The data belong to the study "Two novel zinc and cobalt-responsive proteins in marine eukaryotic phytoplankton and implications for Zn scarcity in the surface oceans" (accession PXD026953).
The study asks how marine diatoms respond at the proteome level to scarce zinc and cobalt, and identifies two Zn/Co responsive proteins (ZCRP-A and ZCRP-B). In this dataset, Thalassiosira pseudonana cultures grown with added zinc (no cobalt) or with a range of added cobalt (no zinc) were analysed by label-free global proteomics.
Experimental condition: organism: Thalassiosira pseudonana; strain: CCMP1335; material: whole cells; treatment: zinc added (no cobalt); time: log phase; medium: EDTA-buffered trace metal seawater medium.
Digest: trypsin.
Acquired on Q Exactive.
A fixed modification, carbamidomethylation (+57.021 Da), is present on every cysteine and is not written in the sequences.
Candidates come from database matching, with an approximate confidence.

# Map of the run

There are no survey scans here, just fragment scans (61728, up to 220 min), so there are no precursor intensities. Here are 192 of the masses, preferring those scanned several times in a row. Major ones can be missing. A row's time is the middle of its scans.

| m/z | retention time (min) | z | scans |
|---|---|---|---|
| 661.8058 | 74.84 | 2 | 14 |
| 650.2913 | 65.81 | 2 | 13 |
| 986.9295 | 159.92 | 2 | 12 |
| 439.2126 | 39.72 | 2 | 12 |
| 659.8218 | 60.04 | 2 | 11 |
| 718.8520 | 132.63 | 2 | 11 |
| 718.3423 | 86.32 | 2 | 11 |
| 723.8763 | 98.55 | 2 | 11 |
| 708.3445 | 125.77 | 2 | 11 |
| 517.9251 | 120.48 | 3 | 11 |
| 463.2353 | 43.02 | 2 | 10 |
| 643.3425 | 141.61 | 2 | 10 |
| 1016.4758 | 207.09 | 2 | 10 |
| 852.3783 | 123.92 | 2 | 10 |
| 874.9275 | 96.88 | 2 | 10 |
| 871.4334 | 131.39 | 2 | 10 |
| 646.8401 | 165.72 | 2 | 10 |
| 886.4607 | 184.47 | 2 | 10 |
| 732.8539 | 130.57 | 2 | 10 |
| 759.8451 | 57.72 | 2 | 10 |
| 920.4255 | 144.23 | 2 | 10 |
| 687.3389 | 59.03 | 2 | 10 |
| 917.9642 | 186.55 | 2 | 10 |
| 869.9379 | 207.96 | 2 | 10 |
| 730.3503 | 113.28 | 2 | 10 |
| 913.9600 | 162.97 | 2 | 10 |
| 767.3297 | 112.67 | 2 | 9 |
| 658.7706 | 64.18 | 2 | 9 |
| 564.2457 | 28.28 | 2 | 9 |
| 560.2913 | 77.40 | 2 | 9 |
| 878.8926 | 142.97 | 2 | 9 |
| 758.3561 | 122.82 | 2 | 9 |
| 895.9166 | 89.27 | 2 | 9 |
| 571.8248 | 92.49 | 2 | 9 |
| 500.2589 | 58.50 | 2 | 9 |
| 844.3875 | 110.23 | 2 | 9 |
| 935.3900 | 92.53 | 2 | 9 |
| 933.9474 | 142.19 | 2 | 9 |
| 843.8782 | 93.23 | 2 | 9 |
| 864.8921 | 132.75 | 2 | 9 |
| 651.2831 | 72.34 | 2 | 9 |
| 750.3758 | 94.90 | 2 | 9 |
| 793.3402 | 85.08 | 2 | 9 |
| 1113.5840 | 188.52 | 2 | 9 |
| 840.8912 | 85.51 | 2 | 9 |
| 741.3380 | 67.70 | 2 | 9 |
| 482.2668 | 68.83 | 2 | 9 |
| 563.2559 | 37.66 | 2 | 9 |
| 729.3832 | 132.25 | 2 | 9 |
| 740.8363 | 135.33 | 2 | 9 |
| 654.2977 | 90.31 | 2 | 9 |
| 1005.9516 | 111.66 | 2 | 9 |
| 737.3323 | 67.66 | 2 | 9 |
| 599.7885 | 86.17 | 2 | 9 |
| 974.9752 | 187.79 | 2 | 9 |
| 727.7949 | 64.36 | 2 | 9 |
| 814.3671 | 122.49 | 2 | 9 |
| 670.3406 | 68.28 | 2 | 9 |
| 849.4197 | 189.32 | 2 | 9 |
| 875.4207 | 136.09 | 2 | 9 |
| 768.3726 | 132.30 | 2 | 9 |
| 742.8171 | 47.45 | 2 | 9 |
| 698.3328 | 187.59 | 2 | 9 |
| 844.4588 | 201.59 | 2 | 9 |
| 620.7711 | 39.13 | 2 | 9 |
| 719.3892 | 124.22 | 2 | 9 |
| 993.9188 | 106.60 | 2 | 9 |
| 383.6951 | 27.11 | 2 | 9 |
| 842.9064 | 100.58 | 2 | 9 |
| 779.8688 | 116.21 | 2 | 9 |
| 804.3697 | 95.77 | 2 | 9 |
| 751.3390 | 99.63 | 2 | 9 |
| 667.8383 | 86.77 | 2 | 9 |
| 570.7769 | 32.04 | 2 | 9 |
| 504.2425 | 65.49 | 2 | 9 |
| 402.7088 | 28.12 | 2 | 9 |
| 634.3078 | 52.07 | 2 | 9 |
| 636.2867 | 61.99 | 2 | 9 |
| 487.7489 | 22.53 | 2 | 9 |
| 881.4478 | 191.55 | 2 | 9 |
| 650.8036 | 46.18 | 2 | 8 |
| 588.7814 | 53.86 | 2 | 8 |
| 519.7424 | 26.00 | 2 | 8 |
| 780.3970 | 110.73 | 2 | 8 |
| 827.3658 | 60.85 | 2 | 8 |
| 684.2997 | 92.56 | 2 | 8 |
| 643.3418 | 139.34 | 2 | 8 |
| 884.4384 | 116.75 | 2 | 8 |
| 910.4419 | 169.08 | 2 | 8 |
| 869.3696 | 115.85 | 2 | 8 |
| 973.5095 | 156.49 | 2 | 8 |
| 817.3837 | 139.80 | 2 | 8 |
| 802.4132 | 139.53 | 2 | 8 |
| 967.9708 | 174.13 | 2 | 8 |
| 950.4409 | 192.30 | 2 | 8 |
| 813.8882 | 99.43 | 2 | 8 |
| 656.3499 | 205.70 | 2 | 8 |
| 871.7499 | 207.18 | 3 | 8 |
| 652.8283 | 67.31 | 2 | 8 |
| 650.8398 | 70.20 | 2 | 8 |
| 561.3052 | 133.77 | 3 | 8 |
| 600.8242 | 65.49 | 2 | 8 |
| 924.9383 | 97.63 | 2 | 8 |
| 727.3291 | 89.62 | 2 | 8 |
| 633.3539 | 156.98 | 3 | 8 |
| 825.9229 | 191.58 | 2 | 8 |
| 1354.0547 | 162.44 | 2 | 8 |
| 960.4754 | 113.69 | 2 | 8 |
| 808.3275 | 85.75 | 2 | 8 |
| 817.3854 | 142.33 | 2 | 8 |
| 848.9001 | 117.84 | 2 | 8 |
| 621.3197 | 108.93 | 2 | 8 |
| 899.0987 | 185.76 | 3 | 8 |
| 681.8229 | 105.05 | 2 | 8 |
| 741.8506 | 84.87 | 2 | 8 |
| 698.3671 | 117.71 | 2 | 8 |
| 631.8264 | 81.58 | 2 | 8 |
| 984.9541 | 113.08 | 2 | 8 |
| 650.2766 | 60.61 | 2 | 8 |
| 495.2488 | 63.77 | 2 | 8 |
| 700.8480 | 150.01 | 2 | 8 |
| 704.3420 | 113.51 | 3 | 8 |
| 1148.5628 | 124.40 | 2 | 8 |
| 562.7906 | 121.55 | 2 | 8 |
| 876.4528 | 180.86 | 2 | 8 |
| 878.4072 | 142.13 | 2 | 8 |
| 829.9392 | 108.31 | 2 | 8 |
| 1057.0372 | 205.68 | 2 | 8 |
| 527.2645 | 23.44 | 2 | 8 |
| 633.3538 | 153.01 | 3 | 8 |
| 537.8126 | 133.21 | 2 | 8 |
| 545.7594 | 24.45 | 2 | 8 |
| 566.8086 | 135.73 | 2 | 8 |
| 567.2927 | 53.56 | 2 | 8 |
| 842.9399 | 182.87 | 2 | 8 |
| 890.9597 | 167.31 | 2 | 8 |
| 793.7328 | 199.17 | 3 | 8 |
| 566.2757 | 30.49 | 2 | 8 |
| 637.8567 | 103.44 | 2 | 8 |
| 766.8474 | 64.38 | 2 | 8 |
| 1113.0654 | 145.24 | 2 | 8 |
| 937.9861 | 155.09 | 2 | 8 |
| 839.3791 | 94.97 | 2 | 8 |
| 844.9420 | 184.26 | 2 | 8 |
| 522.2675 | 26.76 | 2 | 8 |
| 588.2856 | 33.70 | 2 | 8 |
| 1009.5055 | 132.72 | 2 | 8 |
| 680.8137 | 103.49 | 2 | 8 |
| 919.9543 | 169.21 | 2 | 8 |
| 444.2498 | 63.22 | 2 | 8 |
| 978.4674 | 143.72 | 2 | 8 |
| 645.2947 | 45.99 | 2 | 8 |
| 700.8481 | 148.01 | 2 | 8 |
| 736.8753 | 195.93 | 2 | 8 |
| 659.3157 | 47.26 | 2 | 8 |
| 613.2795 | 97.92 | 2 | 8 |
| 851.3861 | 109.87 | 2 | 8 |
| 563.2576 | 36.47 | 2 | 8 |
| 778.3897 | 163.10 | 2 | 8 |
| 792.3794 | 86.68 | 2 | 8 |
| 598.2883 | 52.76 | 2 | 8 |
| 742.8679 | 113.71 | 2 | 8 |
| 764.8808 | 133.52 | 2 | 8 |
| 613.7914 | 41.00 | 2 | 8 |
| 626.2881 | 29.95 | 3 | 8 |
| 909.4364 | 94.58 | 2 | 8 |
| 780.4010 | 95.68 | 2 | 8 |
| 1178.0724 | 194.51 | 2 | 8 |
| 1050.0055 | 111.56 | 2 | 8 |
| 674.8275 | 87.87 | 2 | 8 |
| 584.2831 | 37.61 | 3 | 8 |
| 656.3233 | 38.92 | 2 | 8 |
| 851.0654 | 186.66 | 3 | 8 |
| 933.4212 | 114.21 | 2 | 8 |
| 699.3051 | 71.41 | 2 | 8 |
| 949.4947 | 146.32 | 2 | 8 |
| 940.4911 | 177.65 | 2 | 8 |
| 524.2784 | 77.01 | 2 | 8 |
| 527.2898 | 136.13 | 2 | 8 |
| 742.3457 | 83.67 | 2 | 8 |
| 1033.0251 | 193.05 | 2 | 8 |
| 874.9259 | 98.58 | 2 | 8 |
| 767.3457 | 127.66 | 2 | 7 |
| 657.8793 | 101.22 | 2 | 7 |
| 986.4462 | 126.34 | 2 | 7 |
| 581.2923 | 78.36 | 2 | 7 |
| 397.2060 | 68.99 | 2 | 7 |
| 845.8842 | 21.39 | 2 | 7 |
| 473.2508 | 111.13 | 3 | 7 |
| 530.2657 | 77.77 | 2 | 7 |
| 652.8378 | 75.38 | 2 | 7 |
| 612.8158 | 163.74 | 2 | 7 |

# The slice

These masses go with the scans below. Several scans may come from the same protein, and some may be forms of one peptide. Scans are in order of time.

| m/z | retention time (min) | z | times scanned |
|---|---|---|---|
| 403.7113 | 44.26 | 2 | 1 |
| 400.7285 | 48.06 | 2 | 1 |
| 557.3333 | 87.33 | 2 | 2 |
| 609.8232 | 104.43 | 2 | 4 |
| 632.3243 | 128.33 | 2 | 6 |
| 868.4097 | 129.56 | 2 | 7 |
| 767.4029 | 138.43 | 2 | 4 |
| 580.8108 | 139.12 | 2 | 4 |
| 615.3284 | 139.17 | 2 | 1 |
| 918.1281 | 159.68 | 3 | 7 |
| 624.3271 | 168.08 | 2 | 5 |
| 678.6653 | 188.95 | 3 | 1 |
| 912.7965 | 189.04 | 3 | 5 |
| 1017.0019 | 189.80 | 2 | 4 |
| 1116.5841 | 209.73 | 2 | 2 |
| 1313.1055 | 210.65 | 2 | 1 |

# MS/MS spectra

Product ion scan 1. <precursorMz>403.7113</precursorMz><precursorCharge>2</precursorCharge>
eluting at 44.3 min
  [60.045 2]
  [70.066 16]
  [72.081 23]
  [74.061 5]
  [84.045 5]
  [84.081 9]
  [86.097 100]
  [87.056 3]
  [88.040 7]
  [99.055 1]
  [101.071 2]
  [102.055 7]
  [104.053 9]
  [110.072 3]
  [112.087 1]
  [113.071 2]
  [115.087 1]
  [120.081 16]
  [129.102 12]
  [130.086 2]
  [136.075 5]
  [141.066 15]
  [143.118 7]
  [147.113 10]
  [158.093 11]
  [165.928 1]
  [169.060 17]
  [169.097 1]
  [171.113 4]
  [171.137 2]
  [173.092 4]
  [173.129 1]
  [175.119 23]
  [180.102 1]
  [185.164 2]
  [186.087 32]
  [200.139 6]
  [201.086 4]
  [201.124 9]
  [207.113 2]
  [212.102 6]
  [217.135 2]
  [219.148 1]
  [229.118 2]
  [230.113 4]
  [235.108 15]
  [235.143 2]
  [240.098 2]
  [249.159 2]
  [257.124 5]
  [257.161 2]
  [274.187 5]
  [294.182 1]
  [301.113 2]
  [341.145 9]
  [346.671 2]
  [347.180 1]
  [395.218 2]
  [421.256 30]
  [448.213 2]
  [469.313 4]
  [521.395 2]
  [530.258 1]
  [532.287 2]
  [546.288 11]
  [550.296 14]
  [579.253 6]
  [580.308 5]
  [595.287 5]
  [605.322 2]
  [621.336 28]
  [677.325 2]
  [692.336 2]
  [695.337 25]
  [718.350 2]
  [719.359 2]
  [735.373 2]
Matches:
  ANAEFVR - 0.99
Matched peaks: 72.081: imm(V), 84.045: imm(E-H2O), 87.056: imm(N), 102.055: imm(E), 112.087: imm(R-NH3), 120.081: imm(F), 158.093: a2+, 169.060: b2-NH3+, 175.119: y1+, 186.087: b2+, 240.098: b3-NH3+, 257.124: b3+, 257.161: y2-NH3+, 274.187: y2+, 421.256: y3+, 532.287: y4-H2O+, 550.296: y4+, 621.336: y5+, 718.350: y6-NH3+, 735.373: y6+

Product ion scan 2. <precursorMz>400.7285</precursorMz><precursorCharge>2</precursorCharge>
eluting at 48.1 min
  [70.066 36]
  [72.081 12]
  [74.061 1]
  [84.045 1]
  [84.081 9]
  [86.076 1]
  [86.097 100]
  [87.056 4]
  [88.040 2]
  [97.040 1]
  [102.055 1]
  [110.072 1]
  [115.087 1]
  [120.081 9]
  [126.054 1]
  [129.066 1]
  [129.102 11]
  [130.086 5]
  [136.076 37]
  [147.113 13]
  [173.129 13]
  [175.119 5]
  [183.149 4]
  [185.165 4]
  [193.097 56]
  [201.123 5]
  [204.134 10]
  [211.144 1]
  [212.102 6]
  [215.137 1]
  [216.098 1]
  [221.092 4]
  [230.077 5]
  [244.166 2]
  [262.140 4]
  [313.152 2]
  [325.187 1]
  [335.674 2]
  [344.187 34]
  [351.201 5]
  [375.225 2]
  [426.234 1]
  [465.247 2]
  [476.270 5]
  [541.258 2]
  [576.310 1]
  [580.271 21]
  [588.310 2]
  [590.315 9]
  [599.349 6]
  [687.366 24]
Matches:
  LPNTLDK - 0.99
Matched peaks: 70.066: imm(P), 74.061: imm(T), 84.081: imm(K-NH3), 86.097: imm(L/I), 87.056: imm(N), 88.040: imm(D), 129.102: y1-H2O+, 130.086: y1-NH3+, 147.113: y1+, 183.149: a2+, 211.144: b2+, 212.102: int(PN), 215.137: int(TL), 216.098: int(NT), 262.140: y2+, 313.152: int(PNT), 325.187: b3+, 335.674: y6-NH3++, 344.187: y6++, 375.225: y3+, 426.234: b4+, 476.270: y4+, 541.258: int(PNTLD), 590.315: y5+, 687.366: y6+

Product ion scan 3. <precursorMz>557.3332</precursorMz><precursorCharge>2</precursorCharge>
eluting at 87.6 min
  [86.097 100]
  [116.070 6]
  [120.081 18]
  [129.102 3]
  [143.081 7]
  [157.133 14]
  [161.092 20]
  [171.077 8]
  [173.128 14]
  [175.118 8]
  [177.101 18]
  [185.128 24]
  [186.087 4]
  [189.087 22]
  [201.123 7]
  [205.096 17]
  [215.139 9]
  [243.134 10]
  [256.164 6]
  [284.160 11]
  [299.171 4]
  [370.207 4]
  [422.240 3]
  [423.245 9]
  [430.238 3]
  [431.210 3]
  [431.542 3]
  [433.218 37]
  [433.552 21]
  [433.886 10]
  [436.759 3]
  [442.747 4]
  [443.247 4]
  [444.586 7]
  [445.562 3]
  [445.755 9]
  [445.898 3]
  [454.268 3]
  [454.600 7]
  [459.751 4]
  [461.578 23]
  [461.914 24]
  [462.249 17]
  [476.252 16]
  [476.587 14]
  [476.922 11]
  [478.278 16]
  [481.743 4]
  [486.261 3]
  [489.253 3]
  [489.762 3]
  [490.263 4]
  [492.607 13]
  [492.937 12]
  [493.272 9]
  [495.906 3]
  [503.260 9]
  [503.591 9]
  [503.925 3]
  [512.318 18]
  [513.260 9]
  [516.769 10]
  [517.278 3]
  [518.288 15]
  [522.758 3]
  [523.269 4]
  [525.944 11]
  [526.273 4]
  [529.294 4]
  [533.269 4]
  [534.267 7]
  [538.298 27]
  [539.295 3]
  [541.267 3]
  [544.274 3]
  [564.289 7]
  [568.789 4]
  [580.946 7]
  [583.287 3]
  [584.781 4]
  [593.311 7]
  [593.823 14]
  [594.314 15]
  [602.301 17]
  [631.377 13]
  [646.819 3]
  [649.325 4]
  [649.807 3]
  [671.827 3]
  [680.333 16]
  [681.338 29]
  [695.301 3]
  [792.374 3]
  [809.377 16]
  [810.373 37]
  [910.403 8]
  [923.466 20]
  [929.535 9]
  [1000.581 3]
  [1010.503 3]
Matches:
  IAANILAQTAK - 0.99
Matched peaks: 86.097: imm(L/I), 129.102: y1-H2O+, 157.133: a2+, 185.128: b2+, 201.123: y2-NH3+, 256.164: b3+, 370.207: b4+, 518.288: y5+, 631.377: y6+, 929.535: y9+, 1000.581: y10+
Likely interfering peptide: TSLESDGVFR/2 at m/z 555.77, with 175.118: y1+, 189.087: b2+, 431.210: b4+, 478.278: y4+, 680.333: y6+, 809.377: y7+

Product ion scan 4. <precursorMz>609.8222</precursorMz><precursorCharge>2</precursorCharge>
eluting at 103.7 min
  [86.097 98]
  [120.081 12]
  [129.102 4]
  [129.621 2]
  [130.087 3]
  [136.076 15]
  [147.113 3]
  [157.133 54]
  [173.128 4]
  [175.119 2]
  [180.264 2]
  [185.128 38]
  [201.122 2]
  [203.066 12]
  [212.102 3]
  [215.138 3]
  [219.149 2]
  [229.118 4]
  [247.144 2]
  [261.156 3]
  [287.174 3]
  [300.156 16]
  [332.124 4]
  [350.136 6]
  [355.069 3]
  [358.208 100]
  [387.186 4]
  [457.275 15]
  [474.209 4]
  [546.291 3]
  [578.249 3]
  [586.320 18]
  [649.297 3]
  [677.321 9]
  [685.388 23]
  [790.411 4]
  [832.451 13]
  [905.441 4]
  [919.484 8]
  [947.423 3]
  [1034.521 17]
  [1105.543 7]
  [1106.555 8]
Matches:
  LADSFVEVPGGK - 0.99
Matched peaks: 86.097: imm(L/I), 120.081: imm(F), 129.102: y1-H2O+, 130.087: y1-NH3+, 147.113: y1+, 157.133: a2+, 185.128: b2+, 201.122: int(VE-CO), 203.066: int(DS), 212.102: int(PGG), 219.149: int(FV-CO), 229.118: int(VE), 247.144: int(FV), 261.156: y3+, 300.156: b3+, 332.124: int(DSF-H2O), 350.136: int(DSF), 358.208: y4+, 387.186: b4+, 457.275: y5+, 586.320: y6+, 685.388: y7+, 832.451: y8+, 919.484: y9+, 1034.521: y10+, 1105.543: y11+, 1106.555: y11+ iso1

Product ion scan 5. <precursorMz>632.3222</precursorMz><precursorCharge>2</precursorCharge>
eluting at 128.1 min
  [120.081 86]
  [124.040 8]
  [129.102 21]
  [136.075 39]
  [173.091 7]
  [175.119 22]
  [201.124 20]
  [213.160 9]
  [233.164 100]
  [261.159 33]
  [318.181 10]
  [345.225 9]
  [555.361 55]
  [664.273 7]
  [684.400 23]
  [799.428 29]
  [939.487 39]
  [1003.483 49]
Matches:
  IFGM(ox)DEPLGLR - 0.99
Matched peaks: 120.081: imm(F), 175.119: y1+, 233.164: a2+, 261.159: b2+, 318.181: b3+, 345.225: y3+, 555.361: y5+, 684.400: y6+, 799.428: y7+, 939.487: y9-CH4SO+, 1003.483: y9+

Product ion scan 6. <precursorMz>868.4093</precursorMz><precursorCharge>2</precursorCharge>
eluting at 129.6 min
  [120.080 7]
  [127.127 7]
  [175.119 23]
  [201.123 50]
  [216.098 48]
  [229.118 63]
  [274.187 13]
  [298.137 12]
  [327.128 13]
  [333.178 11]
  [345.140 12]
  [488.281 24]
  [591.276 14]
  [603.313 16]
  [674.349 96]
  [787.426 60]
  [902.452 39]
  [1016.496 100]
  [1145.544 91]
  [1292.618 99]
Matches:
  VESQFENDIADDVVR - 0.99
Matched peaks: 120.080: imm(F), 175.119: y1+, 201.123: a2+, 216.098: int(SQ), 229.118: b2+, 274.187: y2+, 298.137: b3-H2O+, 327.128: int(ESQ-H2O), 345.140: int(ESQ), 488.281: y4+, 591.276: b5+, 603.313: y5+, 674.349: y6+, 787.426: y7+, 902.452: y8+, 1016.496: y9+, 1145.544: y10+, 1292.618: y11+

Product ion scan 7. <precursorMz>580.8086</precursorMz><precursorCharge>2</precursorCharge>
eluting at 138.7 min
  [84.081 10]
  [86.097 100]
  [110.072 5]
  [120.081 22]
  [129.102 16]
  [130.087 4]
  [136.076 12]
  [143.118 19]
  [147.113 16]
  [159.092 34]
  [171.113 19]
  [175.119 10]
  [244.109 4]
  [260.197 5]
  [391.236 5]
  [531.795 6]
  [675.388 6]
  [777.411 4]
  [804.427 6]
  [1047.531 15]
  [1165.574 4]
Matches:
  IGWENGIMIK - 0.99
Matched peaks: 84.081: imm(K-NH3), 86.097: imm(L/I), 129.102: y1-H2O+, 130.087: y1-NH3+, 143.118: a2+, 147.113: y1+, 159.092: imm(W), 171.113: b2+, 244.109: int(GW), 260.197: y2+, 391.236: y3+, 675.388: y6+, 804.427: y7+, 1047.531: y9+

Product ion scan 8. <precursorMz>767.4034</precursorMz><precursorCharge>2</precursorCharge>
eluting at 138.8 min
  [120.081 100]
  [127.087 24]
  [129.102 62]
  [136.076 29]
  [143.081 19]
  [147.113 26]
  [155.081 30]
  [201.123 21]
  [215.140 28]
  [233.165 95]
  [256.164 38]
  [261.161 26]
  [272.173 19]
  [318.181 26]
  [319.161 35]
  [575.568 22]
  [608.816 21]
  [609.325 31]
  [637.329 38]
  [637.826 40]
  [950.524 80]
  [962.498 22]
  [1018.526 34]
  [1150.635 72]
Matches:
  FIGPTGPVM(ox)SVLGDK - 0.90
Matched peaks: 120.081: imm(F), 127.087: int(GP-CO), 129.102: y1-H2O+, 147.113: y1+, 155.081: int(GP), 233.165: a2+, 261.161: b2+, 318.181: b3+, 319.161: y3+, 608.816: y12++, 637.329: y13++, 637.826: y13++ iso1, 1018.526: y10+

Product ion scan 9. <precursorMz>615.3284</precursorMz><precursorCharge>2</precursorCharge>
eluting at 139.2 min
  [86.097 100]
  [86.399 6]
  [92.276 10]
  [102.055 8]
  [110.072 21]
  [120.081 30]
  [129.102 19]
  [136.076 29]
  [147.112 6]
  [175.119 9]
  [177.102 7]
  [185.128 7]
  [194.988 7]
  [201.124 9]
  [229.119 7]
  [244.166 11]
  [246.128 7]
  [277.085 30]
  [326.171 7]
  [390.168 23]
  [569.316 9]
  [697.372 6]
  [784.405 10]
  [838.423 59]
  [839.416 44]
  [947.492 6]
Matches: not identified

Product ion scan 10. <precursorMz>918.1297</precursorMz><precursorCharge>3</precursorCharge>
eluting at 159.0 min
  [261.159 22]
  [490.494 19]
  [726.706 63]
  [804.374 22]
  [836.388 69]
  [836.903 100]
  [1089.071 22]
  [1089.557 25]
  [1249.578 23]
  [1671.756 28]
Matches:
  IFEEGPPVIVPPETFHEM(ox)ELAAQR - 0.60
Matched peaks: 261.159: b2+, 836.388: y14++, 1089.071: y19++, 1671.756: y14+

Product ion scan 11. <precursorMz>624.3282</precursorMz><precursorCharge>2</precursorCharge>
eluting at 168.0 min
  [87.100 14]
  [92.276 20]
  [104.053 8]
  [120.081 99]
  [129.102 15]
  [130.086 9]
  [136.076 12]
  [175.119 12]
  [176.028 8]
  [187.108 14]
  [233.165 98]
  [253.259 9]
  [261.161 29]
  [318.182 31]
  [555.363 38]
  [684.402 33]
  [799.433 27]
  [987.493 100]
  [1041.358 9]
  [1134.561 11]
Compared with scan 5, the neutral mass is about 15.99 Da lighter. Shared peaks include scan 5's b2+, b3+, y1+, y5+, y6+ and y7+. Moved by the same mass: scan 5's y9+ to 987.493.
Matches:
  IFGMDEPLGLR - 0.99
Matched peaks: 104.053: imm(M), 120.081: imm(F), 175.119: y1+, 233.165: a2+, 261.161: b2+, 318.182: b3+, 555.363: y5+, 684.402: y6+, 799.433: y7+, 987.493: y9+, 1134.561: y10+

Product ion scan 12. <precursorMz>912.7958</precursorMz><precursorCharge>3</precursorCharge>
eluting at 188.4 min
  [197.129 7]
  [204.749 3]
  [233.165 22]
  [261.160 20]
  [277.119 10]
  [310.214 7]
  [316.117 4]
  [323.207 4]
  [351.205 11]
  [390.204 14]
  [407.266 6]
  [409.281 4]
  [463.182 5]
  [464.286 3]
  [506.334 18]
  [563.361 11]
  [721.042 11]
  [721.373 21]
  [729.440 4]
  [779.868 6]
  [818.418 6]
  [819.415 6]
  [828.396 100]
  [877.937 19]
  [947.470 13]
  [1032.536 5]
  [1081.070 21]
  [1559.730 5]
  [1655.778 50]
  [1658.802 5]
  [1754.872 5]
Matches:
  IFEEGPPVIVPPETFHEMELAAQR - 0.90
Matched peaks: 197.129: int(PV), 233.165: a2+, 261.160: b2+, 277.119: int(FE), 310.214: int(PVI), 316.117: int(EEG), 351.205: int(GPPV), 390.204: b3+, 407.266: int(PPVI), 409.281: int(PVIV), 463.182: int(FEEG), 506.334: int(PPVIV), 779.868: y13++, 818.418: y7+, 819.415: y7+ iso1, 828.396: y14++, 877.937: y15++, 947.470: y8+, 1032.536: y18++, 1081.070: y19++, 1655.778: y14+, 1754.872: y15+

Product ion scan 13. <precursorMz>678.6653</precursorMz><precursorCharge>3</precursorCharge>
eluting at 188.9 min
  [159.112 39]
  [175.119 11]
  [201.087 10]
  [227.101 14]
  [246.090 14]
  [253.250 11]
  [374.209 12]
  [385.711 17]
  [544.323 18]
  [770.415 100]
Matches:
  AVMNVLAGFN(deam)MDPEAVAQR - 0.30
  AVMN(deam)VLAGFNMDPEAVAQR - 0.25
Matched peaks, taking the likeliest candidate: 175.119: y1+, 201.087: int(EA), 227.101: int(PE), 246.090: int(MN), 385.711: y7++, 544.323: y5+, 770.415: y7+

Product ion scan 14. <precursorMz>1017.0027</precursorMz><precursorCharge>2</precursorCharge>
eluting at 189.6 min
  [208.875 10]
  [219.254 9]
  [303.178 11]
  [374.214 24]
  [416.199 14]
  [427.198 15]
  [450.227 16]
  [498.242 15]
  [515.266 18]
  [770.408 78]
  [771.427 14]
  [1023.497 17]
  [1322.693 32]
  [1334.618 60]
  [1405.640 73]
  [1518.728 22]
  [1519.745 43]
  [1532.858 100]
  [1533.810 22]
Matches:
  AVMNVLAGFNMDPEAVAQR - 0.90
Matched peaks: 303.178: y2+, 374.214: y3+, 416.199: b4+, 498.242: b5-NH3+, 515.266: b5+, 770.408: y7+, 1334.618: y12+, 1405.640: y13+, 1518.728: y14+

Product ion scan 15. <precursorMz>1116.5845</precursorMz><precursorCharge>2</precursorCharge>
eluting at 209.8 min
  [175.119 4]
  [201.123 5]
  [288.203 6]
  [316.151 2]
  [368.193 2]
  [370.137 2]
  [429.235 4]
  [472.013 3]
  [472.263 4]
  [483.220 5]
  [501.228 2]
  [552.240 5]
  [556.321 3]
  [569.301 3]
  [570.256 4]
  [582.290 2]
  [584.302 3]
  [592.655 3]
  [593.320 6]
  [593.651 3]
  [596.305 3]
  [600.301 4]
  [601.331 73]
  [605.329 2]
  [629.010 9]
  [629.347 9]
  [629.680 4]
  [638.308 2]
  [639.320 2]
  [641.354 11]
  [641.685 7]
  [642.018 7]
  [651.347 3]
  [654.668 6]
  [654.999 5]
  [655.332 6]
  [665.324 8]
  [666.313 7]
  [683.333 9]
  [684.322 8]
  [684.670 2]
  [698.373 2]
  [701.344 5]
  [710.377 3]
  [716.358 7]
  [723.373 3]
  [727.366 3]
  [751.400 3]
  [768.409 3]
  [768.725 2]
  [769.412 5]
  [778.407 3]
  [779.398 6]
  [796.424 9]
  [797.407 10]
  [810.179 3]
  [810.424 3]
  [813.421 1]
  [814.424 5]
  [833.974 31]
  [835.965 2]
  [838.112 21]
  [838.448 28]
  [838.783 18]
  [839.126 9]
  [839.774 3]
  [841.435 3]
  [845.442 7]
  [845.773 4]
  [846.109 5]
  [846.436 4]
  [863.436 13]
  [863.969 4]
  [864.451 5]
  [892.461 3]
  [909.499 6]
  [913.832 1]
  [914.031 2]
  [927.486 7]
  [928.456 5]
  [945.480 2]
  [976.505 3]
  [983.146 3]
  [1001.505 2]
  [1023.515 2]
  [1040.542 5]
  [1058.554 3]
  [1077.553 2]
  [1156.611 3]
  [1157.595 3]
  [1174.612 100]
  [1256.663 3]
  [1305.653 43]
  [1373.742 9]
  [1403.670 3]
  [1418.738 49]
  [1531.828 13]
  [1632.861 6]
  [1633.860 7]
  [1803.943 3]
Matches:
  LSLDGNTILMPTIFDPSELR - 0.99
Matched peaks: 175.119: y1+, 201.123: b2+, 288.203: y2+, 316.151: int(SLD), 429.235: b4+, 582.290: b6-H2O+, 584.302: y5-NH3+, 600.301: b6+, 601.331: y5+, 683.333: b7-H2O+, 684.322: b7-NH3+, 701.344: b7+, 716.358: y6+, 796.424: b8-H2O+, 797.407: b8-NH3+, 814.424: b8+, 863.436: y7+, 909.499: b9-H2O+, 976.505: y8+, 1040.542: b10-H2O+, 1058.554: b10+, 1077.553: y9+, 1156.611: y10-H2O+, 1157.595: y10-NH3+, 1174.612: y10+, 1256.663: b12+, 1305.653: y11+, 1418.738: y12+, 1531.828: y13+, 1632.861: y14+, 1633.860: y14+ iso1, 1803.943: y16+

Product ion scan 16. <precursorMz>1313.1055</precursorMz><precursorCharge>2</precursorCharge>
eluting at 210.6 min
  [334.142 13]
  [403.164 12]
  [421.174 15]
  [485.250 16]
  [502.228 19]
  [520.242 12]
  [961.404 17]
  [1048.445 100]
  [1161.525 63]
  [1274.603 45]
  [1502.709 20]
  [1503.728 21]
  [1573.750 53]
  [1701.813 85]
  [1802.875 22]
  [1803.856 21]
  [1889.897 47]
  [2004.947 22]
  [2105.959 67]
Matches:
  AFDSVTDSTGAADLLISSMEEFYR - 0.99
Matched peaks: 334.142: b3+, 403.164: b4-H2O+, 421.174: b4+, 485.250: y3+, 502.228: b5-H2O+, 520.242: b5+, 961.404: y7+, 1048.445: y8+, 1161.525: y9+, 1274.603: y10+, 1502.709: y12+, 1573.750: y13+, 1701.813: y15+, 1802.875: y16+, 1889.897: y17+, 2004.947: y18+, 2105.959: y19+

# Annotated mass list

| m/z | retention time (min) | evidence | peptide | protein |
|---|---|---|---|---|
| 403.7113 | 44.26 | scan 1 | ANAEFVR | ACC |
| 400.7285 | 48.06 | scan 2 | LPNTLDK | ACC |
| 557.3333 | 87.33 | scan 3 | IAANILAQTAK | ACC |
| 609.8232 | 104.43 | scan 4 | LADSFVEVPGGK | ACC |
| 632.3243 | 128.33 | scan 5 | IFGM(ox)DEPLGLR | ACC |
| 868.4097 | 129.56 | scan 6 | VESQFENDIADDVVR | ACC |
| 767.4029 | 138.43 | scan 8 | FIGPTGPVM(ox)SVLGDK | ACC |
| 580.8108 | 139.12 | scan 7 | IGWENGIMIK | ACC |
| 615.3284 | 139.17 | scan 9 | no label | - |
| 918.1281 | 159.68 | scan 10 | IFEEGPPVIVPPETFHEM(ox)ELAAQR (uncertain) | ACC, if the peptide is right |
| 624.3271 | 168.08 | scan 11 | IFGMDEPLGLR | ACC |
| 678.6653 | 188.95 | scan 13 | AVMNVLAGFN(deam)MDPEAVAQR (only a guess) | ACC, if the peptide is right |
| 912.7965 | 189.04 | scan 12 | IFEEGPPVIVPPETFHEMELAAQR | ACC |
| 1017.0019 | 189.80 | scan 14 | AVMNVLAGFNMDPEAVAQR | ACC |
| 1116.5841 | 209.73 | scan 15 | LSLDGNTILMPTIFDPSELR | ACC |
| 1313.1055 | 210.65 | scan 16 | AFDSVTDSTGAADLLISSMEEFYR | ACC |

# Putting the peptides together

- Scans 1, 2, 3, 4, 5, 6, 7, 8, 11, 12, 14, 15 and 16: 12 peptides of Acetyl-coa carboxylase (ACC, B5YMF5, Thalassiosira pseudonana). These scans cover residues 142-160, 196-202, 207-232, 283-292, 368-391, 708-738 and 833-890 of its 2088 residues. Scans 10 and 13 may belong here too.